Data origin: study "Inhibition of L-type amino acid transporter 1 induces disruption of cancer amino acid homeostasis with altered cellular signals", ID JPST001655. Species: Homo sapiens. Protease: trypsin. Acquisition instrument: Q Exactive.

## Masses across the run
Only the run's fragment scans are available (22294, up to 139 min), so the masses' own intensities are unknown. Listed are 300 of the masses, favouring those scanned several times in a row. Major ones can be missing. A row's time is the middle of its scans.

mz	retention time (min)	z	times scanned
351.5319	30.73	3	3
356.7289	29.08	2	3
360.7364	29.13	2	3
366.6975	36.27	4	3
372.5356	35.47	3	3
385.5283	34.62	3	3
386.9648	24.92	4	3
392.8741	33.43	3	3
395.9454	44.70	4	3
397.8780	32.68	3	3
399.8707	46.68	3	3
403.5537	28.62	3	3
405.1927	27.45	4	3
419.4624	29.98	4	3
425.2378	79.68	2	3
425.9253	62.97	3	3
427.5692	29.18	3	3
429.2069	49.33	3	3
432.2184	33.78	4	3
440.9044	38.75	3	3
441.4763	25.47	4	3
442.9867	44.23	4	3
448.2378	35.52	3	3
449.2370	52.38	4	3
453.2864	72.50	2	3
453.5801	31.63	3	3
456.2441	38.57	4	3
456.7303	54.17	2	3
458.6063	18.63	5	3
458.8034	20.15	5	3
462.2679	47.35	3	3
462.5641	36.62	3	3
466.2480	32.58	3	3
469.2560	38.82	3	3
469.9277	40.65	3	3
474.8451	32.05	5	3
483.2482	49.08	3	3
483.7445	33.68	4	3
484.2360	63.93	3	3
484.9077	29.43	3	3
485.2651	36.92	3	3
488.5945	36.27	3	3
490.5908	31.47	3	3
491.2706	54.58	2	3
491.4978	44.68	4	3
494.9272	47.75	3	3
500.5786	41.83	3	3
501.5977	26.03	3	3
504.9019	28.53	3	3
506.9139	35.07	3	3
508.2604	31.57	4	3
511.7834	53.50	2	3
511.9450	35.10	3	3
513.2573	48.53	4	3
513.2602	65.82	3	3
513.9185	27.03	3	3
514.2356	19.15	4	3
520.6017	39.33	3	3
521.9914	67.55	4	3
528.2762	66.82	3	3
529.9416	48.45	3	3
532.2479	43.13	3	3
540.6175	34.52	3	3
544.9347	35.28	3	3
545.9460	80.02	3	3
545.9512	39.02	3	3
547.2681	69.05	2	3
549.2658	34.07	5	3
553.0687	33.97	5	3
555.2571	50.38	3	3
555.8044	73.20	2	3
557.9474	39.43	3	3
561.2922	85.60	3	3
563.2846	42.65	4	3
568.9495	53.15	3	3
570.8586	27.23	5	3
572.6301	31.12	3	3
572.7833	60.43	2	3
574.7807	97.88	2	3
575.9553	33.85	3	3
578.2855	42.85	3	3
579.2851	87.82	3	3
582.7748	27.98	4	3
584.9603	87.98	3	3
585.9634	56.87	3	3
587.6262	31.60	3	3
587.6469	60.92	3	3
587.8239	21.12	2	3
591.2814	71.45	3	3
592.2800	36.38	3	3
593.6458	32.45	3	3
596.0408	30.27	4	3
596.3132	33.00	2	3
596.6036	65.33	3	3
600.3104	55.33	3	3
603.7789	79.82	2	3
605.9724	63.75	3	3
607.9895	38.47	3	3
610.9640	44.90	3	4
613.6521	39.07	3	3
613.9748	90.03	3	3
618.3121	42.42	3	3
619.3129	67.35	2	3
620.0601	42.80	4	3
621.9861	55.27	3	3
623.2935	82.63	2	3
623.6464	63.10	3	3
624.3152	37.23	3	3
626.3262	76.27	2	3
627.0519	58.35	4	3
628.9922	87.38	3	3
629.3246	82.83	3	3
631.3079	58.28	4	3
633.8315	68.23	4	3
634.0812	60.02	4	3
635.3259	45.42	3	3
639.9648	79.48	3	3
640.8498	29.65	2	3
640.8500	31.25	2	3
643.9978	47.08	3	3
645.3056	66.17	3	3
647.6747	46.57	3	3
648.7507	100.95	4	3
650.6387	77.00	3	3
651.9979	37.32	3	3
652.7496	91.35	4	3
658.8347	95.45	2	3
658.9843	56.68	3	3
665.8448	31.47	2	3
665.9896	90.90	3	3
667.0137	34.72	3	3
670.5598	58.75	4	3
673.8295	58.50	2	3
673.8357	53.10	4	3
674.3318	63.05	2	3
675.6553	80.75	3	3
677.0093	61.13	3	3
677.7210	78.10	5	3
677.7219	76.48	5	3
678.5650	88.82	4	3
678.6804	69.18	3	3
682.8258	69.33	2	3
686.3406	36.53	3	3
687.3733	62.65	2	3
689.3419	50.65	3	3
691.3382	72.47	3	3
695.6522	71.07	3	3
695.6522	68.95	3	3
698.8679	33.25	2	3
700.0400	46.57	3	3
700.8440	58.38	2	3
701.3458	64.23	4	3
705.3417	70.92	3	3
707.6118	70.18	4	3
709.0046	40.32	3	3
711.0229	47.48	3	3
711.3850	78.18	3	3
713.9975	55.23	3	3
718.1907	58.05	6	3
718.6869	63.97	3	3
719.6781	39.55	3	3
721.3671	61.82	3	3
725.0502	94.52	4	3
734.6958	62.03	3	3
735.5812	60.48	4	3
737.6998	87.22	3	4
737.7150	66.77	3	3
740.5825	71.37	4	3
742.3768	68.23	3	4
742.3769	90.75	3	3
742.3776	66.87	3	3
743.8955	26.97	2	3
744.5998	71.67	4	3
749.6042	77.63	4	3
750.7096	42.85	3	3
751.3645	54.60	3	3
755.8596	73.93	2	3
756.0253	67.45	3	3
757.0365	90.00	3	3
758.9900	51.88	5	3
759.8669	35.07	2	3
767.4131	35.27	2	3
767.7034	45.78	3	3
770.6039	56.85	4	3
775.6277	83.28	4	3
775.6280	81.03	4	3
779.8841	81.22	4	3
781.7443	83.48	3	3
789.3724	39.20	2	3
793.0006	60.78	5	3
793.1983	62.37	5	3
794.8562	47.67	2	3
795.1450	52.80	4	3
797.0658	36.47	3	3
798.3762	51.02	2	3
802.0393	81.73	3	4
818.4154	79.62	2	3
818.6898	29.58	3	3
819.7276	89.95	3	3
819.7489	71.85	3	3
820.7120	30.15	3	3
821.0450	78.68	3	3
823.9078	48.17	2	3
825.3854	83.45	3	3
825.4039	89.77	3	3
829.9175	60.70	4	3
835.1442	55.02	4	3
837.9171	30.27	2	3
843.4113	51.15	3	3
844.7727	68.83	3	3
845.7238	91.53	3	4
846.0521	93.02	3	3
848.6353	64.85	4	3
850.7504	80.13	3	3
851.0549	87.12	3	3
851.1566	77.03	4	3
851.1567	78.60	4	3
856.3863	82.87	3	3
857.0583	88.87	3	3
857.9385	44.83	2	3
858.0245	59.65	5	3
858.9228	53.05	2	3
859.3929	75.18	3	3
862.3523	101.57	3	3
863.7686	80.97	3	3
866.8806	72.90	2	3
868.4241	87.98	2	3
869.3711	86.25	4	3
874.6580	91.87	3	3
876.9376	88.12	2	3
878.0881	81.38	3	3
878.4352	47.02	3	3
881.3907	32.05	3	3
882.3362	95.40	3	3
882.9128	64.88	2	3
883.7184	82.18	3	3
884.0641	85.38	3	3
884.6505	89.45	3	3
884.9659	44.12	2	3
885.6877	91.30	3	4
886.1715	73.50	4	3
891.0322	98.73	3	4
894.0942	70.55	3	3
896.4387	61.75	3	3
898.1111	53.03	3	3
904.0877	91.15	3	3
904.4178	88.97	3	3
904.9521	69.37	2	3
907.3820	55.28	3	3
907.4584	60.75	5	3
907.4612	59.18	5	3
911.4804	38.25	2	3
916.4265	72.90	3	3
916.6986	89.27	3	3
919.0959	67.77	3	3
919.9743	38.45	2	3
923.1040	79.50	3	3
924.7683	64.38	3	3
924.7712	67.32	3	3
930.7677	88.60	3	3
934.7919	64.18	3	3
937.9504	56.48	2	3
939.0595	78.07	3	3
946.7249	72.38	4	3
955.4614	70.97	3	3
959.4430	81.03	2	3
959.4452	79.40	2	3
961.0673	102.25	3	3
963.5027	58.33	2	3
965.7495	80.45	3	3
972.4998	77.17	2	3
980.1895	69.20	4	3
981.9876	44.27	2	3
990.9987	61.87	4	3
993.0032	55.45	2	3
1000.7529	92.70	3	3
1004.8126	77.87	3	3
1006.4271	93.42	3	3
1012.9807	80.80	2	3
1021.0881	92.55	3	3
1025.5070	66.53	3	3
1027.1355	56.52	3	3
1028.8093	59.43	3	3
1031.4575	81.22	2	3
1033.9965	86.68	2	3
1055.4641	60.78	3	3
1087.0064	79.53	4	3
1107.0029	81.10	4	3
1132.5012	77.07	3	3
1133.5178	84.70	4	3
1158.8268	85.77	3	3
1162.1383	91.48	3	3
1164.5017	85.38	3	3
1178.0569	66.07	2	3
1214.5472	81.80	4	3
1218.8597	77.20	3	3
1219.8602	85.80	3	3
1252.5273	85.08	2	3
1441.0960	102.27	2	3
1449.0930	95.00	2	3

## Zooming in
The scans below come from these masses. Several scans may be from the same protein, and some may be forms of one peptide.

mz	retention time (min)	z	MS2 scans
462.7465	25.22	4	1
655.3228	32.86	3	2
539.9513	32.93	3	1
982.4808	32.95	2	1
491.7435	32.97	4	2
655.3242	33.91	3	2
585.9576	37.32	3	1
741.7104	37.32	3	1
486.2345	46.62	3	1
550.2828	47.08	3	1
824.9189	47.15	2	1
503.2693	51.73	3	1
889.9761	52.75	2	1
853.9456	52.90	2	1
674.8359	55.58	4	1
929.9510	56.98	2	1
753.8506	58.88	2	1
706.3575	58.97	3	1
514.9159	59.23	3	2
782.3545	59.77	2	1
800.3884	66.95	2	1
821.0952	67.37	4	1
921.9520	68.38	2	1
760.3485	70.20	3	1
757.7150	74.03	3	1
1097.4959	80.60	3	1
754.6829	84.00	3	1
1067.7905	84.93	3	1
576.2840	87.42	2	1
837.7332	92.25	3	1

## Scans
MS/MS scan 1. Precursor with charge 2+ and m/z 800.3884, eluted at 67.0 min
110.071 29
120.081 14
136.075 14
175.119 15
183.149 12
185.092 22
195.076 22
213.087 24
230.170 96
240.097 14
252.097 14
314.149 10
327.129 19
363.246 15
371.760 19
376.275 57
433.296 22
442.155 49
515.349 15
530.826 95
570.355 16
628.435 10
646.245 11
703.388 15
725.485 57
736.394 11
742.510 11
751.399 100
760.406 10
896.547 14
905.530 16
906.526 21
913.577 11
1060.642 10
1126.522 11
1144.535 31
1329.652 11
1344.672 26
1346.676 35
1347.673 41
Explained peaks: 376.275 = y_1, 742.510 = y_4, 913.577 = y_6, 1060.642 = y_7, 530.826 = y_7²⁺, 515.349 = y_2-NH3, 628.435 = y_3-NH3, 725.485 = y_4-NH3, 896.547 = y_6-NH3, 213.087 = b_2-H3PO4, 327.129 = b_4-H3PO4, 442.155 = b_5-H3PO4, 646.245 = b_7-H3PO4, 1126.522 = b_11-H3PO4, 751.399 = precursor-H3PO4²⁺, 120.081 = F immonium, 230.170 = tag ion
Likeliest peptide: [+42.0106]-S[+79.9663]TGGDFGNPLRK[+229.1629]
P(correct): 0.75
Alternative assignments: [+42.0106]-ST[+79.9663]GGDFGNPLRK[+229.1629] - 0.20
Protein: Ras-related protein Rab-6A (RAB6A, P20340)

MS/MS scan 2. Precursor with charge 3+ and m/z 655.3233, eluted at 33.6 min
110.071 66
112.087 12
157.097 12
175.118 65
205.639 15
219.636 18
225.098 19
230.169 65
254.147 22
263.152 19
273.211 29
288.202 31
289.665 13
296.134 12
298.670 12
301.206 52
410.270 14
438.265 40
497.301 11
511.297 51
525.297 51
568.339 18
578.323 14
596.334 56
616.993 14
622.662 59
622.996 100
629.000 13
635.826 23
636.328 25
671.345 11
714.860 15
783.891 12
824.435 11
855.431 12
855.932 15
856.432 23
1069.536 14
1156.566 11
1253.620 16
Explained peaks: 175.118 = y_1, 288.202 = y_2, 301.206 = b_1, 438.265 = b_2, 219.636 = b_2²⁺, 525.297 = b_3, 263.152 = b_3²⁺, 596.334 = b_4, 298.670 = b_4²⁺, 511.297 = y_5-H3PO4, 296.134 = y_5-H2O²⁺, 635.826 = y_13-H3PO4²⁺, 671.345 = y_14-H3PO4²⁺, 714.860 = y_15-H3PO4²⁺, 254.147 = b_3-H2O²⁺, 578.323 = b_4-H2O, 289.665 = b_4-H2O²⁺, 273.211 = a_1, 410.270 = a_2, 497.301 = a_3, 568.339 = a_4, 622.662 = precursor-H3PO4³⁺, 225.098 = int. HS, 110.071 = H immonium, 112.087 = R-NH3 immonium, 230.169 = tag ion, 622.996 = precursor-H3PO4³⁺ isotope, 636.328 = y_13-H3PO4²⁺ isotope
Likeliest peptide: [+229.1629]-AHSAPSSGTSSRPGS[+79.9663]IR
P(correct): 0.85
Protein: Kinesin-like protein KIFC3 (KIFC3, Q9BVG8)

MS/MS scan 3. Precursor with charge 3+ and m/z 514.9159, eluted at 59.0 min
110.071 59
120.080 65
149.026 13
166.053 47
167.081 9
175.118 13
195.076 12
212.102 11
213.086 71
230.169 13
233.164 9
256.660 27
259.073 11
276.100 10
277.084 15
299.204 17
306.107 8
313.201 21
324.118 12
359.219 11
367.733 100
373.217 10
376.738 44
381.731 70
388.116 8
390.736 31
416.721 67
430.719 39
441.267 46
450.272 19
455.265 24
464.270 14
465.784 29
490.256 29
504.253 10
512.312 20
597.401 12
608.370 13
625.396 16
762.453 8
Explained peaks: 166.053 = y_1, 430.719 = b_5²⁺, 504.253 = b_6²⁺, 276.100 = y_2-H2O, 277.084 = y_2-NH3, 512.312 = b_3-H3PO4, 256.660 = b_3-H3PO4²⁺, 625.396 = b_4-H3PO4, 313.201 = b_4-H3PO4²⁺, 762.453 = b_5-H3PO4, 381.731 = b_5-H3PO4²⁺, 455.265 = b_6-H3PO4²⁺, 110.071 = H immonium, 120.080 = F immonium, 230.169 = tag ion
Likeliest peptide: [+229.1629]-RGS[+79.9663]LHFIEQM[+15.9949]
P(correct): 0.99
Protein: Adhesion G-protein coupled receptor G2 (ADGRG2, Q8IZP9)

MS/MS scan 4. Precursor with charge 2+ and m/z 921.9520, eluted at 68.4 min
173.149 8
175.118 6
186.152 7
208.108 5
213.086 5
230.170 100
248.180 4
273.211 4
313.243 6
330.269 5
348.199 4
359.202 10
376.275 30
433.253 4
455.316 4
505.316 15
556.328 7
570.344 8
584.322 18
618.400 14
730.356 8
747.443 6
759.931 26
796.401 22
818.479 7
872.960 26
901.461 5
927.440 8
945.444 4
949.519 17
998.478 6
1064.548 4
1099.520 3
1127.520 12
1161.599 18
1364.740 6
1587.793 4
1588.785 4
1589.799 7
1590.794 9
Explained peaks: 376.275 = y_1, 505.316 = y_2, 618.400 = y_3, 747.443 = y_4, 818.479 = y_5, 949.519 = y_6, 1064.548 = y_7, 1161.599 = y_8, 759.931 = y_9²⁺, 584.322 = b_3-H3PO4, 796.401 = b_5-H3PO4, 927.440 = b_6-H3PO4, 998.478 = b_7-H3PO4, 1127.520 = b_8-H3PO4, 872.960 = precursor-H3PO4²⁺, 213.086 = int. PD, 455.316 = int. K[+229.1629]P, 570.344 = int. DK[+229.1629]P, 230.170 = tag ion
Likeliest peptide: [+42.0106]-S[+79.9663]DK[+229.1629]PDMAEIEK[+229.1629]
P(correct): 0.99
Protein: Thymosin beta-4 (TMSB4X, P62328)

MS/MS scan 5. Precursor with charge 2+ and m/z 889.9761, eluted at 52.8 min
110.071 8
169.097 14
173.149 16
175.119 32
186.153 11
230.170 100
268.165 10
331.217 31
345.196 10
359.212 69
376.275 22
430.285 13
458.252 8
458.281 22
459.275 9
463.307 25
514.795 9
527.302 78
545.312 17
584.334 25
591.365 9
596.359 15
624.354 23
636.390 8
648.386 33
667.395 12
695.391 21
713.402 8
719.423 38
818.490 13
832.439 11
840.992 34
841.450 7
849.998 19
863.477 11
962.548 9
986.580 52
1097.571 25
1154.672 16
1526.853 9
Explained peaks: 376.275 = y_1, 463.307 = y_2, 591.365 = y_3, 648.386 = y_4, 719.423 = y_5, 818.490 = y_6, 986.580 = y_8, 1154.672 = y_10, 359.212 = b_1, 458.281 = b_2, 527.302 = b_3-H3PO4, 624.354 = b_4-H3PO4, 695.391 = b_5-H3PO4, 863.477 = b_7-H3PO4, 962.548 = b_8-H3PO4, 331.217 = a_1, 430.285 = a_2, 840.992 = precursor-H3PO4²⁺, 169.097 = int. PA, 268.165 = int. PAV, 230.170 = tag ion
Likeliest peptide: [+229.1629]-EVS[+79.9663]PAPAVAGQSK[+229.1629]
P(correct): 0.99
Protein: Signal-induced proliferation-associated 1-like protein 3 (SIPA1L3, O60292)

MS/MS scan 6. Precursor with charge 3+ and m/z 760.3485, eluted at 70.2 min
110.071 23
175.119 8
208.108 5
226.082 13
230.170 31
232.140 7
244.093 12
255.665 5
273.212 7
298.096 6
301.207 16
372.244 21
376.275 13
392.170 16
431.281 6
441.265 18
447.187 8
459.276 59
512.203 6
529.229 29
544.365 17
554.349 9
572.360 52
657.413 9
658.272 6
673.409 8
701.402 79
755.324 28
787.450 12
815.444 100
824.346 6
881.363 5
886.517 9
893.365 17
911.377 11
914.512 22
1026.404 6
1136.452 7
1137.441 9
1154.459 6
Explained peaks: 175.119 = y_1, 232.140 = y_2, 392.170 = y_3, 529.229 = y_4, 658.272 = y_5, 755.324 = y_6, 301.207 = b_1, 372.244 = b_2, 459.276 = b_3, 572.360 = b_4, 701.402 = b_5, 815.444 = b_6, 914.512 = b_7, 512.203 = y_4-NH3, 824.346 = y_7-H3PO4, 911.377 = y_8-H3PO4, 1026.404 = y_9-H3PO4, 1154.459 = y_10-H3PO4, 441.265 = b_3-H2O, 554.349 = b_4-H2O, 273.212 = a_1, 431.281 = a_3, 544.365 = a_4, 673.409 = a_5, 787.450 = a_6, 886.517 = a_7, 226.082 = int. EN-H2O, 244.093 = int. EN, 298.096 = int. HC[+57.0215], 110.071 = H immonium, 230.170 = tag ion
Likeliest peptide: [+229.1629]-AASIENVLQDSS[+79.9663]PEHC[+57.0215]GR
P(correct): 0.95
Alternative assignments: [+229.1629]-AASIENVLQDS[+79.9663]SPEHC[+57.0215]GR - 0.05
Protein: E3 ubiquitin-protein ligase MGRN1 (MGRN1, O60291)

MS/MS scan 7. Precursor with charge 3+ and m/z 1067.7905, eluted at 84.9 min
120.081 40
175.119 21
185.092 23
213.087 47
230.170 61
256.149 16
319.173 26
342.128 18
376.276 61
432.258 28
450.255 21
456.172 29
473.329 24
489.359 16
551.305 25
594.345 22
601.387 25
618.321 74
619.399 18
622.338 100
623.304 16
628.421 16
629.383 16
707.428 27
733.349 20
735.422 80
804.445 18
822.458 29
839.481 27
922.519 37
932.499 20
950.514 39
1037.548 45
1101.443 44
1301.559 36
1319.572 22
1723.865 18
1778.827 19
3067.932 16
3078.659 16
Explained peaks: 175.119 = y_1, 319.173 = y_3, 432.258 = y_4, 618.321 = y_6, 733.349 = y_7, 450.255 = b_2, 551.305 = b_3, 622.338 = b_4, 735.422 = b_5, 822.458 = b_6, 950.514 = b_7, 1319.572 = y_13-H3PO4, 804.445 = b_6-H2O, 932.499 = b_7-H2O, 594.345 = a_4, 707.428 = a_5, 922.519 = a_7, 185.092 = int. PD-CO, 213.087 = int. PD, 342.128 = int. PDE, 456.172 = int. PDEN, 230.170 = tag ion
Likeliest peptide: [+229.1629]-GYTALSQS[+79.9663]PDENLVSLDS[+79.9663]DSDGELGSR
P(correct): 0.25
Alternative assignments: [+229.1629]-GYTALSQSPDENLVSLDS[+79.9663]DS[+79.9663]DGELGSR - 0.20; [+229.1629]-GYTALSQS[+79.9663]PDENLVS[+79.9663]LDSDSDGELGSR - 0.10; [+229.1629]-GYTALSQSPDENLVS[+79.9663]LDS[+79.9663]DSDGELGSR - 0.10
Protein: Protein FAM219B (FAM219B, Q5XKK7), if the peptide is right

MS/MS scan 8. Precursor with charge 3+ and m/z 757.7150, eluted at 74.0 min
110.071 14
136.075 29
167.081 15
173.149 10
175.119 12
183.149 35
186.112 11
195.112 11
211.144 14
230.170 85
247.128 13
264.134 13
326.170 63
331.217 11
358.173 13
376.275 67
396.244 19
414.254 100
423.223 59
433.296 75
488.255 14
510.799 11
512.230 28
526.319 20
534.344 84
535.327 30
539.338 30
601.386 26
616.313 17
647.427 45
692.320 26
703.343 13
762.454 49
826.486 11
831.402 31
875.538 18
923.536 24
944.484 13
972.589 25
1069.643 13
Explained peaks: 376.275 = y_1, 433.296 = y_2, 534.344 = y_3, 647.427 = y_4, 762.454 = y_5, 875.538 = y_6, 972.589 = y_7, 1069.643 = y_8, 535.327 = y_8²⁺, 331.217 = b_1, 512.230 = b_2, 526.319 = y_8-H2O²⁺, 414.254 = b_2-H3PO4, 692.320 = b_4-H2O, 183.149 = int. PL-CO, 195.112 = int. PP, 211.144 = int. PL, 326.170 = int. PLD, 423.223 = int. PPLD, 230.170 = tag ion
Likeliest peptide: [+229.1629]-TT[+79.9663]PTM[+15.9949]SEEPPLDLTGK[+229.1629]
P(correct): 0.98
Protein: Signal-induced proliferation-associated 1-like protein 3 (SIPA1L3, O60292)

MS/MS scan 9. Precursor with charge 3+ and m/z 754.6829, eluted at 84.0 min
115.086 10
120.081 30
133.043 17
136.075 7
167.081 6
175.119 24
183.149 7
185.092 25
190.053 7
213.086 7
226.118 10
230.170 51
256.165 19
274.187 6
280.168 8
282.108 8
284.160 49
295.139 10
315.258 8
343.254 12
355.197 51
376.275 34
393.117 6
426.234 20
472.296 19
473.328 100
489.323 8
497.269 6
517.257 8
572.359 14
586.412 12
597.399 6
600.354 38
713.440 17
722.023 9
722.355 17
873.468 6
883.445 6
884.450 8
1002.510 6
Explained peaks: 175.119 = y_1, 274.187 = y_2, 280.168 = y_4²⁺, 343.254 = b_1, 472.296 = b_2, 600.354 = b_3, 713.440 = b_4, 873.468 = b_5, 1002.510 = b_6, 517.257 = y_8-H3PO4²⁺, 315.258 = a_1, 572.359 = a_3, 722.023 = precursor-H3PO4³⁺, 120.081 = F immonium, 133.043 = C(cam) immonium, 230.170 = tag ion, 722.355 = precursor-H3PO4³⁺ isotope
Likeliest peptide: [+229.1629]-LEQLC[+57.0215]EEFS[+79.9663]EEERVR
P(correct): 0.99
Protein: Gametogenetin-binding protein 2 (GGNBP2, Q9H3C7)

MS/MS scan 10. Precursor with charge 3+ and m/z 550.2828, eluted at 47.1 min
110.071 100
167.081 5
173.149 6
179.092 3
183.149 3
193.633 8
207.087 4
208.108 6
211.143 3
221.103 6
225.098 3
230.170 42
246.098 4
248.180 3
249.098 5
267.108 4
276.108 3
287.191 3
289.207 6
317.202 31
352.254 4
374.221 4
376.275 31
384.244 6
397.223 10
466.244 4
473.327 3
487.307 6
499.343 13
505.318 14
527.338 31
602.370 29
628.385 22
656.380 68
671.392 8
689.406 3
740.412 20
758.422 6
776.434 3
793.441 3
Explained peaks: 376.275 = y_1, 505.318 = y_2, 602.370 = y_3, 317.202 = b_1, 527.338 = b_3, 656.380 = b_4, 793.441 = b_5, 397.223 = b_5²⁺, 487.307 = y_2-H2O, 671.392 = y_4-H3PO4, 758.422 = y_5-H3PO4, 289.207 = a_1, 499.343 = a_3, 628.385 = a_4, 183.149 = int. PL-CO, 207.087 = int. HS-H2O, 211.143 = int. PL, 225.098 = int. HS, 249.098 = int. EH-H2O, 267.108 = int. EH, 110.071 = H immonium, 230.170 = tag ion
Likeliest peptide: [+229.1629]-SPLEHSS[+79.9663]PEK[+229.1629]
P(correct): 0.65
Alternative assignments: [+229.1629]-SPLEHS[+79.9663]SPEK[+229.1629] - 0.35
Protein: Unconventional myosin-IXb (MYO9B, Q13459)

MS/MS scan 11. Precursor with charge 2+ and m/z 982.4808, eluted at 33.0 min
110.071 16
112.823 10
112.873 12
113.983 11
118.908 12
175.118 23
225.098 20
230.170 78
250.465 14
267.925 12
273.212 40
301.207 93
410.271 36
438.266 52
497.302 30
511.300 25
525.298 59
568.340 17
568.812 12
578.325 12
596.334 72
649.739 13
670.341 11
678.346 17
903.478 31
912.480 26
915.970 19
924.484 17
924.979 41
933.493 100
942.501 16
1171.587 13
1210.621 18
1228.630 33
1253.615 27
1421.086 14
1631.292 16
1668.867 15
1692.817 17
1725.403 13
The same neutral mass as scan 2, in a different charge state. Shared peaks include that scan's b_1, b_2, b_3, b_4 and y_1.
Explained peaks: 175.118 = y_1, 301.207 = b_1, 438.266 = b_2, 525.298 = b_3, 596.334 = b_4, 678.346 = b_12²⁺, 511.300 = y_5-H3PO4, 578.325 = b_4-H2O, 273.212 = a_1, 410.271 = a_2, 497.302 = a_3, 568.340 = a_4, 933.493 = precursor-H3PO4²⁺, 225.098 = int. HS, 110.071 = H immonium, 230.170 = tag ion
Likeliest peptide: [+229.1629]-AHSAPSSGTSSRPGS[+79.9663]IR
P(correct): 0.85
Protein: Kinesin-like protein KIFC3 (KIFC3, Q9BVG8)

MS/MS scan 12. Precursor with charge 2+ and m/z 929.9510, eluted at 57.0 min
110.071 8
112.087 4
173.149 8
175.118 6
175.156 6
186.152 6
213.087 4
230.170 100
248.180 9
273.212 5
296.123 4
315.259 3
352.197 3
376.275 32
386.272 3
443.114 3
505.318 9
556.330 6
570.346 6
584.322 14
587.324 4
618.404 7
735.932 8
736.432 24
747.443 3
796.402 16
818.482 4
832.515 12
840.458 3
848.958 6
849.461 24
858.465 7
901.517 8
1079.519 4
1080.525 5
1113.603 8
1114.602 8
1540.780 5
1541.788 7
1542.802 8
Relative to scan 4, the neutral mass is about 16.00 Da heavier. The peaks in common include that scan's y_1, y_2, y_3, y_4 and y_5.
Explained peaks: 376.275 = y_1, 505.318 = y_2, 618.404 = y_3, 747.443 = y_4, 818.482 = y_5, 901.517 = y_6-CH4SO, 1113.603 = y_8-CH4SO, 584.322 = b_3-H3PO4, 796.402 = b_5-H3PO4, 570.346 = int. DK[+229.1629]P, 230.170 = tag ion, 1114.602 = y_8-CH4SO isotope
Likeliest peptide: [+42.0106]-S[+79.9663]DK[+229.1629]PDM[+15.9949]AEIEK[+229.1629]
P(correct): 0.99
Protein: Thymosin beta-4 (TMSB4X, P62328)

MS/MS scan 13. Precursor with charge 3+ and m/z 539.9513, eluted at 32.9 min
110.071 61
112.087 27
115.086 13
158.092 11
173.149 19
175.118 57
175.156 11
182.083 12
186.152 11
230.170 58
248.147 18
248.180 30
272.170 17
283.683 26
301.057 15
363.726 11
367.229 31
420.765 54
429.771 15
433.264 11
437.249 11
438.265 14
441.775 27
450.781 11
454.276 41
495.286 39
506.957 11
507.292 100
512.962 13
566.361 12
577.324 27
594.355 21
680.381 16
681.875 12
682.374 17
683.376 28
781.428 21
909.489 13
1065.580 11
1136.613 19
Explained peaks: 175.118 = y_1, 367.229 = b_1, 438.265 = b_2, 495.286 = b_3, 248.147 = b_3²⁺, 594.355 = b_4, 158.092 = y_1-NH3, 454.276 = y_4-H3PO4, 577.324 = y_11-H3PO4²⁺, 566.361 = a_4, 507.292 = precursor-H3PO4³⁺, 110.071 = H immonium, 112.087 = R-NH3 immonium, 230.170 = tag ion
Likeliest peptide: [+229.1629]-HAGVQTSRPIS[+79.9663]R
P(correct): 0.90
Protein: Cerebellar degeneration-related protein 2-like (CDR2L, Q86X02)

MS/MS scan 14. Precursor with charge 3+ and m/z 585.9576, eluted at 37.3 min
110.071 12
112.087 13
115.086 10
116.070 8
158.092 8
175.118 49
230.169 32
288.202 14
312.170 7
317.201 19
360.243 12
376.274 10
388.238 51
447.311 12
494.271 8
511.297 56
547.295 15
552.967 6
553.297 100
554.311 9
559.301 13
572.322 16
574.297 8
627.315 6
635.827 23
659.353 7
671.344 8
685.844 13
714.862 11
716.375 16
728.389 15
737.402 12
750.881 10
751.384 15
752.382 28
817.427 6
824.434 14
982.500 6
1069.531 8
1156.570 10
Against scan 11, this peptide measures about 208.10 Da lighter. Recurring here: scan 11's y_1. Shifted by that mass, divided by the ion's charge: scan 11's b_3 to 317.201 (b_1 here), b_4 to 388.238 (b_2 here), b_12²⁺ to 574.297 (b_10²⁺ here).
Explained peaks: 175.118 = y_1, 288.202 = y_2, 317.201 = b_1, 388.238 = b_2, 572.322 = b_4, 659.353 = b_5, 716.375 = b_6, 817.427 = b_7, 574.297 = b_10²⁺, 158.092 = y_1-NH3, 511.297 = y_5-H3PO4, 635.827 = y_13-H3PO4²⁺, 671.344 = y_14-H3PO4²⁺, 554.311 = b_4-H2O, 685.844 = b_13-H3PO4²⁺, 360.243 = a_2, 553.297 = precursor-H3PO4³⁺, 112.087 = R-NH3 immonium, 230.169 = tag ion
Likeliest peptide: [+229.1629]-SAPSSGTSSRPGS[+79.9663]IR
P(correct): 0.99
Protein: Kinesin-like protein KIFC3 (KIFC3, Q9BVG8)

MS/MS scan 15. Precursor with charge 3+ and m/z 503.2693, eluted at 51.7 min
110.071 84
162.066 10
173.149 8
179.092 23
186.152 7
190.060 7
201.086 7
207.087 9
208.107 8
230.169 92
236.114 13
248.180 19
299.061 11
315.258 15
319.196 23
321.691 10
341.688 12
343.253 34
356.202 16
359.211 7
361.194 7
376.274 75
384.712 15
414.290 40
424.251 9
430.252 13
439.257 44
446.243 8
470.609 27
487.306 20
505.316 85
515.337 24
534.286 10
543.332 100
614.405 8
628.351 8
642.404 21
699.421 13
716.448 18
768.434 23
Explained peaks: 376.274 = y_1, 505.316 = y_2, 321.691 = y_3²⁺, 343.253 = b_1, 414.290 = b_2, 543.332 = b_3, 642.404 = b_4, 699.421 = b_5, 487.306 = y_2-H2O, 356.202 = y_4-H3PO4²⁺, 384.712 = y_5-H3PO4²⁺, 534.286 = y_8-H3PO4²⁺, 315.258 = a_1, 515.337 = a_3, 614.405 = a_4, 470.609 = precursor-H3PO4³⁺, 201.086 = int. AE, 110.071 = H immonium, 230.169 = tag ion
Likeliest peptide: [+229.1629]-LAEVGS[+79.9663]HEK[+229.1629]
P(correct): 0.99
Protein: Membrane-associated tyrosine- and threonine-specific cdc2-inhibitory kinase (PKMYT1, Q99640)

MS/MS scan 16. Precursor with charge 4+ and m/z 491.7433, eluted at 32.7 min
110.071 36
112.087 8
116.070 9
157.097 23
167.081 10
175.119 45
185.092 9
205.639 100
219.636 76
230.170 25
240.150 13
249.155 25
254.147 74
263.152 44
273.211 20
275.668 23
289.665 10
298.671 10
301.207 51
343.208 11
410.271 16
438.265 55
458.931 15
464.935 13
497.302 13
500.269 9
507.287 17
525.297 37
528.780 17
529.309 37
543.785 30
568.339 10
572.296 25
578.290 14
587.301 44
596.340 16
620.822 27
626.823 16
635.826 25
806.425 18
Explained peaks: 175.119 = y_1, 529.309 = y_5, 343.208 = y_6²⁺, 301.207 = b_1, 438.265 = b_2, 219.636 = b_2²⁺, 525.297 = b_3, 263.152 = b_3²⁺, 596.340 = b_4, 298.671 = b_4²⁺, 500.269 = y_10-H3PO4²⁺, 543.785 = y_11-H3PO4²⁺, 587.301 = y_12-H3PO4²⁺, 635.826 = y_13-H3PO4²⁺, 507.287 = b_3-H2O, 254.147 = b_3-H2O²⁺, 289.665 = b_4-H2O²⁺, 273.211 = a_1, 410.271 = a_2, 497.302 = a_3, 568.339 = a_4, 157.097 = int. PS-CO, 167.081 = int. PS-H2O, 185.092 = int. PS, 110.071 = H immonium, 112.087 = R-NH3 immonium, 230.170 = tag ion
Likeliest peptide: [+229.1629]-AHSAPSSGTSS[+79.9663]RPGSIR
P(correct): 0.40
Alternative assignments: [+229.1629]-AHSAPSSGTS[+79.9663]SRPGSIR - 0.25; [+229.1629]-AHSAPSSGT[+79.9663]SSRPGSIR - 0.25; [+229.1629]-AHSAPSS[+79.9663]GTSSRPGSIR - 0.05
Protein: Kinesin-like protein KIFC3 (KIFC3, Q9BVG8)

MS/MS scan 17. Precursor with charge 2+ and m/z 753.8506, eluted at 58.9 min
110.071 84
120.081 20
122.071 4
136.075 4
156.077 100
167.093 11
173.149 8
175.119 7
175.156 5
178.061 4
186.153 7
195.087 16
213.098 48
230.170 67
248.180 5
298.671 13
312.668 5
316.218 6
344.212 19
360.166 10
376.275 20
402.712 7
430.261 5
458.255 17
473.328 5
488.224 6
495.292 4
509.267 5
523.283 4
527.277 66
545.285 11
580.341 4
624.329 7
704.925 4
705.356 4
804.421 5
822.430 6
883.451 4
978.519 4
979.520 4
Explained peaks: 156.077 = y_1, 213.098 = y_2, 360.166 = y_3, 488.224 = y_5, 344.212 = b_1, 458.255 = b_2, 195.087 = y_2-H2O, 527.277 = b_3-H3PO4, 624.329 = b_4-H3PO4, 822.430 = b_6-H3PO4, 978.519 = b_8-H3PO4, 316.218 = a_1, 430.261 = a_2, 523.283 = int. PPTVGA, 110.071 = H immonium, 120.081 = F immonium, 230.170 = tag ion, 979.520 = b_8-H3PO4 isotope
Likeliest peptide: [+229.1629]-NNS[+79.9663]PPTVGAFGH
P(correct): 0.55
Alternative assignments: [+229.1629]-NNSPPT[+79.9663]VGAFGH - 0.45
Protein: Ankyrin repeat and LEM domain-containing protein 2 (ANKLE2, Q86XL3)

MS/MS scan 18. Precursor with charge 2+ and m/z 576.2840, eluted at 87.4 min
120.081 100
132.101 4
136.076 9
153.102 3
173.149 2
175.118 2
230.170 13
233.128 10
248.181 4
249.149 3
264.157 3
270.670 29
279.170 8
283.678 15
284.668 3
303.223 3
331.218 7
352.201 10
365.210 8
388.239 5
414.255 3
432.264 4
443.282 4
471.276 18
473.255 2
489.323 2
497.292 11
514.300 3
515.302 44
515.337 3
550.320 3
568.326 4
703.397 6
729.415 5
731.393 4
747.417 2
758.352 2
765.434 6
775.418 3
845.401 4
Explained peaks: 132.101 = y_1, 279.170 = y_2, 331.218 = b_1, 432.264 = b_2, 414.255 = b_2-H2O, 515.302 = b_3-H3PO4, 775.418 = b_5-H3PO4, 303.223 = a_1, 120.081 = F immonium, 136.076 = Y immonium, 230.170 = tag ion
Likeliest peptide: [+229.1629]-TTT[+79.9663]PYFL
P(correct): 0.98
Protein: Serine/threonine-protein phosphatase 6 catalytic subunit (PPP6C, O00743)

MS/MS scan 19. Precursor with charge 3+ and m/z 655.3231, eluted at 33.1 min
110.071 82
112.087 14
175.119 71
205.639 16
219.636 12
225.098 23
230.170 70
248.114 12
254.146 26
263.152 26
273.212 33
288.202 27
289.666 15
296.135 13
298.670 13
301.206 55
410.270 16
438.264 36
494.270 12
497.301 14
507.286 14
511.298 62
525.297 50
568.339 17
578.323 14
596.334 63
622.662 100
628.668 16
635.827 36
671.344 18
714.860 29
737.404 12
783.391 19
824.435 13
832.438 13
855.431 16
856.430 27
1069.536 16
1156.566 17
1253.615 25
The same neutral mass as scan 11, in a different charge state and at about the same time. Recurring here: that scan's b_1, b_2, b_3, b_4 and y_1.
Explained peaks: 175.119 = y_1, 288.202 = y_2, 301.206 = b_1, 438.264 = b_2, 219.636 = b_2²⁺, 525.297 = b_3, 263.152 = b_3²⁺, 596.334 = b_4, 298.670 = b_4²⁺, 511.298 = y_5-H3PO4, 296.135 = y_5-H2O²⁺, 635.827 = y_13-H3PO4²⁺, 671.344 = y_14-H3PO4²⁺, 714.860 = y_15-H3PO4²⁺, 783.391 = y_16-H3PO4²⁺, 507.286 = b_3-H2O, 254.146 = b_3-H2O²⁺, 578.323 = b_4-H2O, 289.666 = b_4-H2O²⁺, 273.212 = a_1, 410.270 = a_2, 497.301 = a_3, 568.339 = a_4, 622.662 = precursor-H3PO4³⁺, 225.098 = int. HS, 110.071 = H immonium, 112.087 = R-NH3 immonium, 230.170 = tag ion
Likeliest peptide: [+229.1629]-AHSAPSSGTSSRPGS[+79.9663]IR
P(correct): 0.85
Protein: Kinesin-like protein KIFC3 (KIFC3, Q9BVG8)

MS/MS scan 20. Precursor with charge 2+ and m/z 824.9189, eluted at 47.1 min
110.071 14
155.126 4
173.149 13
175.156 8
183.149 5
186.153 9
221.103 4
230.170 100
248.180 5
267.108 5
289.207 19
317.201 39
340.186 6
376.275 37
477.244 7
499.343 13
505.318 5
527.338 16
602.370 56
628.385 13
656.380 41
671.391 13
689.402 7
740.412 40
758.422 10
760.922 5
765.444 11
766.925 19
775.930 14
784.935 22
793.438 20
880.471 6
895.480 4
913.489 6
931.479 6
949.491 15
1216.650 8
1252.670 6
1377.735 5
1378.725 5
Explained peaks: 376.275 = y_1, 505.318 = y_2, 602.370 = y_3, 317.201 = b_1, 527.338 = b_3, 656.380 = b_4, 793.438 = b_5, 880.471 = b_6, 671.391 = y_4-H3PO4, 758.422 = y_5-H3PO4, 895.480 = y_6-H3PO4, 949.491 = b_7-H3PO4, 289.207 = a_1, 499.343 = a_3, 628.385 = a_4, 765.444 = a_5, 775.930 = precursor-H3PO4²⁺, 267.108 = int. EH, 340.186 = int. PLE, 477.244 = int. PLEH, 110.071 = H immonium, 230.170 = tag ion
Likeliest peptide: [+229.1629]-SPLEHSS[+79.9663]PEK[+229.1629]
P(correct): 0.95
Protein: Unconventional myosin-IXb (MYO9B, Q13459)

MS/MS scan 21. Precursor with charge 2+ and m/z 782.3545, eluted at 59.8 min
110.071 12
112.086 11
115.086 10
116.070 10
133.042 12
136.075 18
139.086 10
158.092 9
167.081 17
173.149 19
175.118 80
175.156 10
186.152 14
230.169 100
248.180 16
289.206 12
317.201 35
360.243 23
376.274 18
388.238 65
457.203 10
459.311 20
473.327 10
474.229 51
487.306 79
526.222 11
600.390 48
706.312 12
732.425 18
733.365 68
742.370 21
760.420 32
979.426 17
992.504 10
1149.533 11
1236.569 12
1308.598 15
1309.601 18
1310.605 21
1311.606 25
Explained peaks: 175.118 = y_1, 474.229 = y_4, 317.201 = b_1, 388.238 = b_2, 487.306 = b_3, 600.390 = b_4, 760.420 = b_5, 158.092 = y_1-NH3, 457.203 = y_4-NH3, 706.312 = y_6-H3PO4, 979.426 = y_8-H3PO4, 1149.533 = y_10-H3PO4, 992.504 = b_7-H3PO4, 289.206 = a_1, 360.243 = a_2, 459.311 = a_3, 732.425 = a_5, 733.365 = precursor-H3PO4²⁺, 112.086 = R-NH3 immonium, 133.042 = C(cam) immonium, 136.075 = Y immonium, 230.169 = tag ion
Likeliest peptide: [+229.1629]-SAVLC[+57.0215]YS[+79.9663]PSDR
P(correct): 0.99
Protein: Ankyrin repeat and LEM domain-containing protein 2 (ANKLE2, Q86XL3)

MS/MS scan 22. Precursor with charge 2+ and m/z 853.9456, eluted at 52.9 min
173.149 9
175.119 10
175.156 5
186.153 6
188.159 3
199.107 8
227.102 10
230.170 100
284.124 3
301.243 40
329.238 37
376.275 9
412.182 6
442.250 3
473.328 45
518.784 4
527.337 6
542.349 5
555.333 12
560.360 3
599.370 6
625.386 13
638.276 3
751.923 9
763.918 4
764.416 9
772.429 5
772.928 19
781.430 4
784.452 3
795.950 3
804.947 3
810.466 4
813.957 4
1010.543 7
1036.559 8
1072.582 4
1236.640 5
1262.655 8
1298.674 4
Explained peaks: 376.275 = y_1, 473.328 = y_2, 560.360 = y_3, 329.238 = b_1, 555.333 = b_3, 781.430 = b_5, 542.349 = y_3-H2O, 301.243 = a_1, 527.337 = a_3, 804.947 = precursor-H3PO4²⁺, 284.124 = int. PEG, 412.182 = int. PEGQ, 638.276 = int. PEPEGQ, 230.170 = tag ion
Likeliest peptide: [+229.1629]-VPEPEGQT[+79.9663]SPK[+229.1629]
P(correct): 0.55
Alternative assignments: [+229.1629]-VPEPEGQTS[+79.9663]PK[+229.1629] - 0.45
Protein: PAN2-PAN3 deadenylation complex catalytic subunit PAN2 (PAN2, Q504Q3)

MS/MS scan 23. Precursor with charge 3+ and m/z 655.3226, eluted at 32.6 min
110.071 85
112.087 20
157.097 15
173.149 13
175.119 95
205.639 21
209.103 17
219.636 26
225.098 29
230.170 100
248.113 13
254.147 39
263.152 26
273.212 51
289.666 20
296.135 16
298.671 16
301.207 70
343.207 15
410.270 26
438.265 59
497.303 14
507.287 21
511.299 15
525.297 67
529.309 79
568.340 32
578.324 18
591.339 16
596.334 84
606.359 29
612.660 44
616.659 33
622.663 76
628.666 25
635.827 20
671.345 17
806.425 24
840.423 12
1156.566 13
Explained peaks: 175.119 = y_1, 529.309 = y_5, 343.207 = y_6²⁺, 301.207 = b_1, 438.265 = b_2, 219.636 = b_2²⁺, 525.297 = b_3, 263.152 = b_3²⁺, 596.334 = b_4, 298.671 = b_4²⁺, 511.299 = y_5-H2O, 635.827 = y_13-H3PO4²⁺, 671.345 = y_14-H3PO4²⁺, 507.287 = b_3-H2O, 254.147 = b_3-H2O²⁺, 578.324 = b_4-H2O, 289.666 = b_4-H2O²⁺, 273.212 = a_1, 410.270 = a_2, 497.303 = a_3, 568.340 = a_4, 622.663 = precursor-H3PO4³⁺, 225.098 = int. HS, 296.135 = int. HSA, 110.071 = H immonium, 112.087 = R-NH3 immonium, 230.170 = tag ion
Likeliest peptide: [+229.1629]-AHSAPSSGTSS[+79.9663]RPGSIR
P(correct): 0.30
Alternative assignments: [+229.1629]-AHSAPS[+79.9663]SGTSSRPGSIR - 0.20; [+229.1629]-AHSAPSSGTS[+79.9663]SRPGSIR - 0.15; [+229.1629]-AHSAPSS[+79.9663]GTSSRPGSIR - 0.15
Protein: Kinesin-like protein KIFC3 (KIFC3, Q9BVG8), if the peptide is right

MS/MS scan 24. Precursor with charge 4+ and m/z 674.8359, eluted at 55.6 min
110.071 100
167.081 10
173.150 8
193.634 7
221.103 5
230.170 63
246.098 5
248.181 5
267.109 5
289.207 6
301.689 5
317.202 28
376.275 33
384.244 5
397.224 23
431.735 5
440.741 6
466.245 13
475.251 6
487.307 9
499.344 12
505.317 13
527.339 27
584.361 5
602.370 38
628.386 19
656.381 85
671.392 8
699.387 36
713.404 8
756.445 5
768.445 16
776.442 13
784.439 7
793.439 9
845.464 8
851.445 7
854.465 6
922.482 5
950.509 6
Against scan 20, this peptide measures about 1047.49 Da heavier. Recurring here: scan 20's b_1, b_3, b_4, b_5, y_1, y_2 and y_3.
Explained peaks: 376.275 = y_1, 505.317 = y_2, 602.370 = y_3, 301.689 = y_3²⁺, 317.202 = b_1, 527.339 = b_3, 656.381 = b_4, 793.439 = b_5, 397.224 = b_5²⁺, 440.741 = b_6²⁺, 487.307 = y_2-H2O, 584.361 = y_3-H2O, 671.392 = y_4-H3PO4, 768.445 = y_5-H3PO4, 776.442 = y_10-H3PO4²⁺, 431.735 = b_6-H2O²⁺, 289.207 = a_1, 499.344 = a_3, 628.386 = a_4, 267.109 = int. EH, 713.404 = int. PEK[+229.1629]E, 784.439 = int. PEK[+229.1629]EA, 110.071 = H immonium, 230.170 = tag ion
Likeliest peptide: [+229.1629]-SPLEHSS[+79.9663]PEK[+229.1629]EAPS[+79.9663]PEK[+229.1629]
P(correct): 0.75
Alternative assignments: [+229.1629]-SPLEHS[+79.9663]SPEK[+229.1629]EAPS[+79.9663]PEK[+229.1629] - 0.20
Protein: Unconventional myosin-IXb (MYO9B, Q13459)

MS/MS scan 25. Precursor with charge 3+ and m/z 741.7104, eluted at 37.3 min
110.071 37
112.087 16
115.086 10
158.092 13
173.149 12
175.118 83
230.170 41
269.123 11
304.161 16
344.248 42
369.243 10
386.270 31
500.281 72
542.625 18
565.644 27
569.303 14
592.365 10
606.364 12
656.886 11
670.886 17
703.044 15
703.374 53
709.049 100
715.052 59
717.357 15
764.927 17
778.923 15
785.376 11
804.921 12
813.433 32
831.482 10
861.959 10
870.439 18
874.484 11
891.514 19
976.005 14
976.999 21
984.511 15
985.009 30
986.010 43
Explained peaks: 175.118 = y_1, 304.161 = y_2, 500.281 = y_4, 386.270 = b_1, 606.364 = b_6²⁺, 670.886 = b_7²⁺, 778.923 = b_9²⁺, 158.092 = y_1-NH3, 569.303 = y_5-H3PO4, 785.376 = y_7-H3PO4, 870.439 = y_13-H3PO4²⁺, 813.433 = b_10-H3PO4²⁺, 861.959 = b_11-H3PO4²⁺, 709.049 = precursor-H3PO4³⁺, 112.087 = R-NH3 immonium, 230.170 = tag ion
Likeliest peptide: [+229.1629]-RPNK[+229.1629]QEESES[+79.9663]PVER
P(correct): 0.99
Protein: SRSF protein kinase 1 (SRPK1, Q96SB4)

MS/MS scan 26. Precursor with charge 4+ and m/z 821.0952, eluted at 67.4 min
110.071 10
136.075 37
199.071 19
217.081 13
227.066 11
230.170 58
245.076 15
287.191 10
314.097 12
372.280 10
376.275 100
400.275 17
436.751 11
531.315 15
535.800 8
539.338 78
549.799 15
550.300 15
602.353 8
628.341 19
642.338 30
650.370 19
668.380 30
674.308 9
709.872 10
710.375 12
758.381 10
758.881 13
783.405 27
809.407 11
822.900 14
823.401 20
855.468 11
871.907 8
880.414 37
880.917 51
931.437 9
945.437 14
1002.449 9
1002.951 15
Explained peaks: 376.275 = y_1, 539.338 = y_2, 668.380 = y_3, 783.405 = y_4, 287.191 = b_1, 400.275 = b_2, 531.315 = b_3, 602.353 = b_4, 436.751 = b_7²⁺, 549.799 = b_9²⁺, 642.338 = b_11²⁺, 650.370 = y_3-H2O, 855.468 = b_7-NH3, 758.381 = b_13-H3PO4²⁺, 822.900 = b_14-H3PO4²⁺, 880.414 = b_15-H3PO4²⁺, 1002.449 = b_17-H3PO4²⁺, 372.280 = a_2, 199.071 = int. DT-H2O, 217.081 = int. DT, 227.066 = int. ED-H2O, 245.076 = int. ED, 136.075 = Y immonium, 230.170 = tag ion, 550.300 = b_9²⁺ isotope, 758.881 = b_13-H3PO4²⁺ isotope, 823.401 = b_14-H3PO4²⁺ isotope, 880.917 = b_15-H3PO4²⁺ isotope, 1002.951 = b_17-H3PO4²⁺ isotope
Likeliest peptide: [+229.1629]-GLMAGGRPEGQYS[+79.9663]EDEDT[+79.9663]DTDEYK[+229.1629]
P(correct): 0.50
Alternative assignments: [+229.1629]-GLMAGGRPEGQYS[+79.9663]EDEDTDT[+79.9663]DEYK[+229.1629] - 0.45
Protein: Chaperone Ric-8A (RIC8A, Q9NPQ8)

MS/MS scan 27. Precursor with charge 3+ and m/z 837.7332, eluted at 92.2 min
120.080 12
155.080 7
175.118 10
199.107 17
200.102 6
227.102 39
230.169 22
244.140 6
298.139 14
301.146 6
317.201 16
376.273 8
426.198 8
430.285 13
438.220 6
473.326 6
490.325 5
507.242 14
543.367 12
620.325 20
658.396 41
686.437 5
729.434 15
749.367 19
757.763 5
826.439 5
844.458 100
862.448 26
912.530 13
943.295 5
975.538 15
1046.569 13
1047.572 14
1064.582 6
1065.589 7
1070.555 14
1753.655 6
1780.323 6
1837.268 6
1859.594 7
Explained peaks: 175.118 = y_1, 317.201 = b_1, 430.285 = b_2, 543.367 = b_3, 658.396 = b_4, 729.434 = b_5, 844.458 = b_6, 1070.555 = b_8, 244.140 = y_2-H3PO4, 438.220 = y_4-H3PO4, 199.107 = int. PE-CO, 200.102 = int. AQ, 227.102 = int. PE, 298.139 = int. PEA, 426.198 = int. PEAQ, 230.169 = tag ion
Likeliest peptide: [+229.1629]-SILDADPEAQALLEIS[+79.9663]GHS[+79.9663]R
P(correct): 0.99
Protein: MTOR-associated protein MEAK7 (MEAK7, Q6P9B6)

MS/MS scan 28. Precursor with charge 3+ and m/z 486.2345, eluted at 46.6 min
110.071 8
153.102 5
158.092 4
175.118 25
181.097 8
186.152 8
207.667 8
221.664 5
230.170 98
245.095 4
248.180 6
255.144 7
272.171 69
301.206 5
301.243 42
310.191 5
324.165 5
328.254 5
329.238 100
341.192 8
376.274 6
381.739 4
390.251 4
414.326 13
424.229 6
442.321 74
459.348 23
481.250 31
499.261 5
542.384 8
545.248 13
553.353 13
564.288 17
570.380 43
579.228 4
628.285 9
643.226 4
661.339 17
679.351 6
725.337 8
Explained peaks: 175.118 = y_1, 272.171 = y_2, 643.226 = y_5, 329.238 = b_1, 442.321 = b_2, 570.380 = b_3, 158.092 = y_1-NH3, 255.144 = y_2-NH3, 341.192 = y_3-H3PO4, 545.248 = y_5-H3PO4, 579.228 = y_5-CH4SO, 553.353 = b_3-NH3, 301.243 = a_1, 414.326 = a_2, 542.384 = a_3, 245.095 = int. PM[+15.9949], 230.170 = tag ion
Likeliest peptide: [+229.1629]-VIQPM[+15.9949]GM[+15.9949]S[+79.9663]PR
P(correct): 0.99
Protein: Chaperone Ric-8A (RIC8A, Q9NPQ8)

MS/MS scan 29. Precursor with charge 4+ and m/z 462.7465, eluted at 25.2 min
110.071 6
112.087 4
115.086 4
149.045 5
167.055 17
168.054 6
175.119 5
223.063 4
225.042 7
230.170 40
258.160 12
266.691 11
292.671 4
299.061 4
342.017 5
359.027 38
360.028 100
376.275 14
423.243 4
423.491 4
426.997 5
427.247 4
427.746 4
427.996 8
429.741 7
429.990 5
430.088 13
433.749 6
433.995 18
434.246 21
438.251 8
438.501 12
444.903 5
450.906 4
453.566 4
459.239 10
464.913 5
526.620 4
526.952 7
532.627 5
Explained peaks: 376.275 = y_1, 266.691 = y_2²⁺, 258.160 = b_2²⁺, 292.671 = b_3-H3PO4²⁺, 438.251 = precursor-H3PO4⁴⁺, 110.071 = H immonium, 112.087 = R-NH3 immonium, 230.170 = tag ion, 438.501 = precursor-H3PO4⁴⁺ isotope
Likeliest peptide: [+229.1629]-ERS[+79.9663]HERPDRK[+229.1629]
P(correct): 0.90
Protein: PHD and RING finger domain-containing protein 1 (PHRF1, Q9P1Y6)

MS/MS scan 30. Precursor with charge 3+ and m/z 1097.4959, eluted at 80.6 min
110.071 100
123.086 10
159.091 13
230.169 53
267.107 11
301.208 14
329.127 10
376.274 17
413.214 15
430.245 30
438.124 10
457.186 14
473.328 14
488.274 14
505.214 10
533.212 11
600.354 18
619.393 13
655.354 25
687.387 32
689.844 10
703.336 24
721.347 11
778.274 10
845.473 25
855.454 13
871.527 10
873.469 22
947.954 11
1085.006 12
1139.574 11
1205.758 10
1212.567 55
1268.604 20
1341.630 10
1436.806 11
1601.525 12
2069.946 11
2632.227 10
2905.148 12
Explained peaks: 655.354 = y_6, 1212.567 = y_11, 1341.630 = y_12, 301.208 = b_1, 430.245 = b_2, 600.354 = b_4, 687.387 = b_5, 873.469 = b_6, 413.214 = y_4-NH3, 855.454 = b_6-H2O, 845.473 = a_6, 267.107 = int. EH, 329.127 = int. PAC[+57.0215], 457.186 = int. PAC[+57.0215]Q, 110.071 = H immonium, 159.091 = W immonium, 230.169 = tag ion
Likeliest peptide: [+229.1629]-AELGSWSS[+79.9663]QEHLEWEPAC[+57.0215]QTPQPSAR
P(correct): 0.60
Alternative assignments: [+229.1629]-AELGSWS[+79.9663]SQEHLEWEPAC[+57.0215]QTPQPSAR - 0.30
Protein: Kinesin-like protein KIFC3 (KIFC3, Q9BVG8)

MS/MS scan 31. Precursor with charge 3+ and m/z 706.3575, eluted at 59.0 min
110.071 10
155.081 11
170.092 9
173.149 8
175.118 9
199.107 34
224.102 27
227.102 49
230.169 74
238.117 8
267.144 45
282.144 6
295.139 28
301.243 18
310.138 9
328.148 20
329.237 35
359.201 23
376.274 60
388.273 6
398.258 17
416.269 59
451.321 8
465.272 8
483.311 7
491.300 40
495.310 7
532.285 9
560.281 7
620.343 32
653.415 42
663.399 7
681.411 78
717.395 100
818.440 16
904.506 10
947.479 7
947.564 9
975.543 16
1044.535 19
Explained peaks: 376.274 = y_1, 491.300 = y_2, 620.343 = y_3, 717.395 = y_4, 359.201 = y_4²⁺, 818.440 = y_5, 947.479 = y_6, 1044.535 = y_7, 329.237 = b_1, 416.269 = b_2, 681.411 = b_5, 398.258 = b_2-H2O, 495.310 = b_3-H2O, 663.399 = b_5-H2O, 904.506 = b_8-H3PO4, 975.543 = b_9-H3PO4, 301.243 = a_1, 388.273 = a_2, 653.415 = a_5, 155.081 = int. PG, 199.107 = int. TP, 227.102 = int. PE, 282.144 = int. SPP, 310.138 = int. PET-H2O, 328.148 = int. PET, 230.169 = tag ion
Likeliest peptide: [+229.1629]-VSPPAPGS[+79.9663]APETPEDK[+229.1629]
P(correct): 0.99
Protein: Unconventional myosin-IXb (MYO9B, Q13459)

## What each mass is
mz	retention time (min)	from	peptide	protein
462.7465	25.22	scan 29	[+229.1629]-ERS[+79.9663]HERPDRK[+229.1629]	PHRF1
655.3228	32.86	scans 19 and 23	[+229.1629]-AHSAPSSGTSSRPGS[+79.9663]IR	KIFC3
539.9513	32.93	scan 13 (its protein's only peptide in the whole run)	[+229.1629]-HAGVQTSRPIS[+79.9663]R	CDR2L (rests on one peptide)
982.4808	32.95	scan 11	[+229.1629]-AHSAPSSGTSSRPGS[+79.9663]IR	KIFC3
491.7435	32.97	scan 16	[+229.1629]-AHSAPSSGTSS[+79.9663]RPGSIR (site uncertain)	KIFC3
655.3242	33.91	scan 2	[+229.1629]-AHSAPSSGTSSRPGS[+79.9663]IR	KIFC3
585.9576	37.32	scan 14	[+229.1629]-SAPSSGTSSRPGS[+79.9663]IR	KIFC3
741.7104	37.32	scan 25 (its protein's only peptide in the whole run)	[+229.1629]-RPNK[+229.1629]QEESES[+79.9663]PVER	SRPK1 (rests on one peptide)
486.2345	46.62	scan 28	[+229.1629]-VIQPM[+15.9949]GM[+15.9949]S[+79.9663]PR	RIC8A
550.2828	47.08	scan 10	[+229.1629]-SPLEHSS[+79.9663]PEK[+229.1629] (site uncertain)	MYO9B
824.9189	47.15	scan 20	[+229.1629]-SPLEHSS[+79.9663]PEK[+229.1629]	MYO9B
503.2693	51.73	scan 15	[+229.1629]-LAEVGS[+79.9663]HEK[+229.1629]	PKMYT1
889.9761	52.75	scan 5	[+229.1629]-EVS[+79.9663]PAPAVAGQSK[+229.1629]	SIPA1L3
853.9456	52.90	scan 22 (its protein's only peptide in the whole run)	[+229.1629]-VPEPEGQT[+79.9663]SPK[+229.1629] (site uncertain)	PAN2 (rests on one peptide)
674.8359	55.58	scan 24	[+229.1629]-SPLEHSS[+79.9663]PEK[+229.1629]EAPS[+79.9663]PEK[+229.1629] (site uncertain)	MYO9B
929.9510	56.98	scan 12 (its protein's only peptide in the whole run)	[+42.0106]-S[+79.9663]DK[+229.1629]PDM[+15.9949]AEIEK[+229.1629]	TMSB4X (rests on one peptide)
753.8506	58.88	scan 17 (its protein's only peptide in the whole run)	[+229.1629]-NNS[+79.9663]PPTVGAFGH (site uncertain)	ANKLE2 (rests on one peptide)
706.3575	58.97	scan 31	[+229.1629]-VSPPAPGS[+79.9663]APETPEDK[+229.1629]	MYO9B
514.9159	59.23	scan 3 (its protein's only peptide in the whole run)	[+229.1629]-RGS[+79.9663]LHFIEQM[+15.9949]	ADGRG2 (rests on one peptide)
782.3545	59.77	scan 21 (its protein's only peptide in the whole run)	[+229.1629]-SAVLC[+57.0215]YS[+79.9663]PSDR	ANKLE2 (rests on one peptide)
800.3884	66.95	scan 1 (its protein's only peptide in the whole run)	[+42.0106]-S[+79.9663]TGGDFGNPLRK[+229.1629] (site uncertain)	RAB6A (rests on one peptide)
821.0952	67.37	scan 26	[+229.1629]-GLMAGGRPEGQYS[+79.9663]EDEDT[+79.9663]DTDEYK[+229.1629] (site uncertain)	RIC8A
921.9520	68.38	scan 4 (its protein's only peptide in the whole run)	[+42.0106]-S[+79.9663]DK[+229.1629]PDMAEIEK[+229.1629]	TMSB4X (rests on one peptide)
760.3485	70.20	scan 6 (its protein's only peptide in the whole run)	[+229.1629]-AASIENVLQDSS[+79.9663]PEHC[+57.0215]GR (site uncertain)	MGRN1 (rests on one peptide)
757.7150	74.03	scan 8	[+229.1629]-TT[+79.9663]PTM[+15.9949]SEEPPLDLTGK[+229.1629]	SIPA1L3
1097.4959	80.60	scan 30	[+229.1629]-AELGSWSS[+79.9663]QEHLEWEPAC[+57.0215]QTPQPSAR (site uncertain)	KIFC3
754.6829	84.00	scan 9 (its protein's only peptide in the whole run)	[+229.1629]-LEQLC[+57.0215]EEFS[+79.9663]EEERVR	GGNBP2 (rests on one peptide)
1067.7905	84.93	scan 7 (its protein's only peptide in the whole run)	[+229.1629]-GYTALSQS[+79.9663]PDENLVSLDS[+79.9663]DSDGELGSR (only a guess)	FAM219B, if the peptide is right (rests on one peptide)
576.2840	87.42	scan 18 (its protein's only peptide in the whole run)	[+229.1629]-TTT[+79.9663]PYFL	PPP6C (rests on one peptide)
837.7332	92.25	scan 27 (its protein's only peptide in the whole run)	[+229.1629]-SILDADPEAQALLEIS[+79.9663]GHS[+79.9663]R	MEAK7 (rests on one peptide)

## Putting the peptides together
- Scans 2, 11, 14, 16, 19 and 30: 3 peptides of Kinesin-like protein KIFC3 (KIFC3, Q9BVG8). These scans cover residues 777-819 of its 833 residues. Scan 23 may belong here too.
- Scans 5 and 8: 2 peptides of Signal-induced proliferation-associated 1-like protein 3 (SIPA1L3, O60292). These scans cover residues 1362-1374 and 1702-1717 of its 1781 residues.
- Scans 10, 20, 24 and 31: 3 peptides of Unconventional myosin-IXb (MYO9B, Q13459). These scans cover residues 1109-1125 and 1260-1275 of its 2157 residues.
- Scans 17 and 21: 2 peptides of Ankyrin repeat and LEM domain-containing protein 2 (ANKLE2, Q86XL3). These scans cover residues 660-671 and 860-870 of its 938 residues.
- Scans 26 and 28: 2 peptides of Chaperone Ric-8A (RIC8A, Q9NPQ8). These scans cover residues 424-447 and 495-504 of its 531 residues.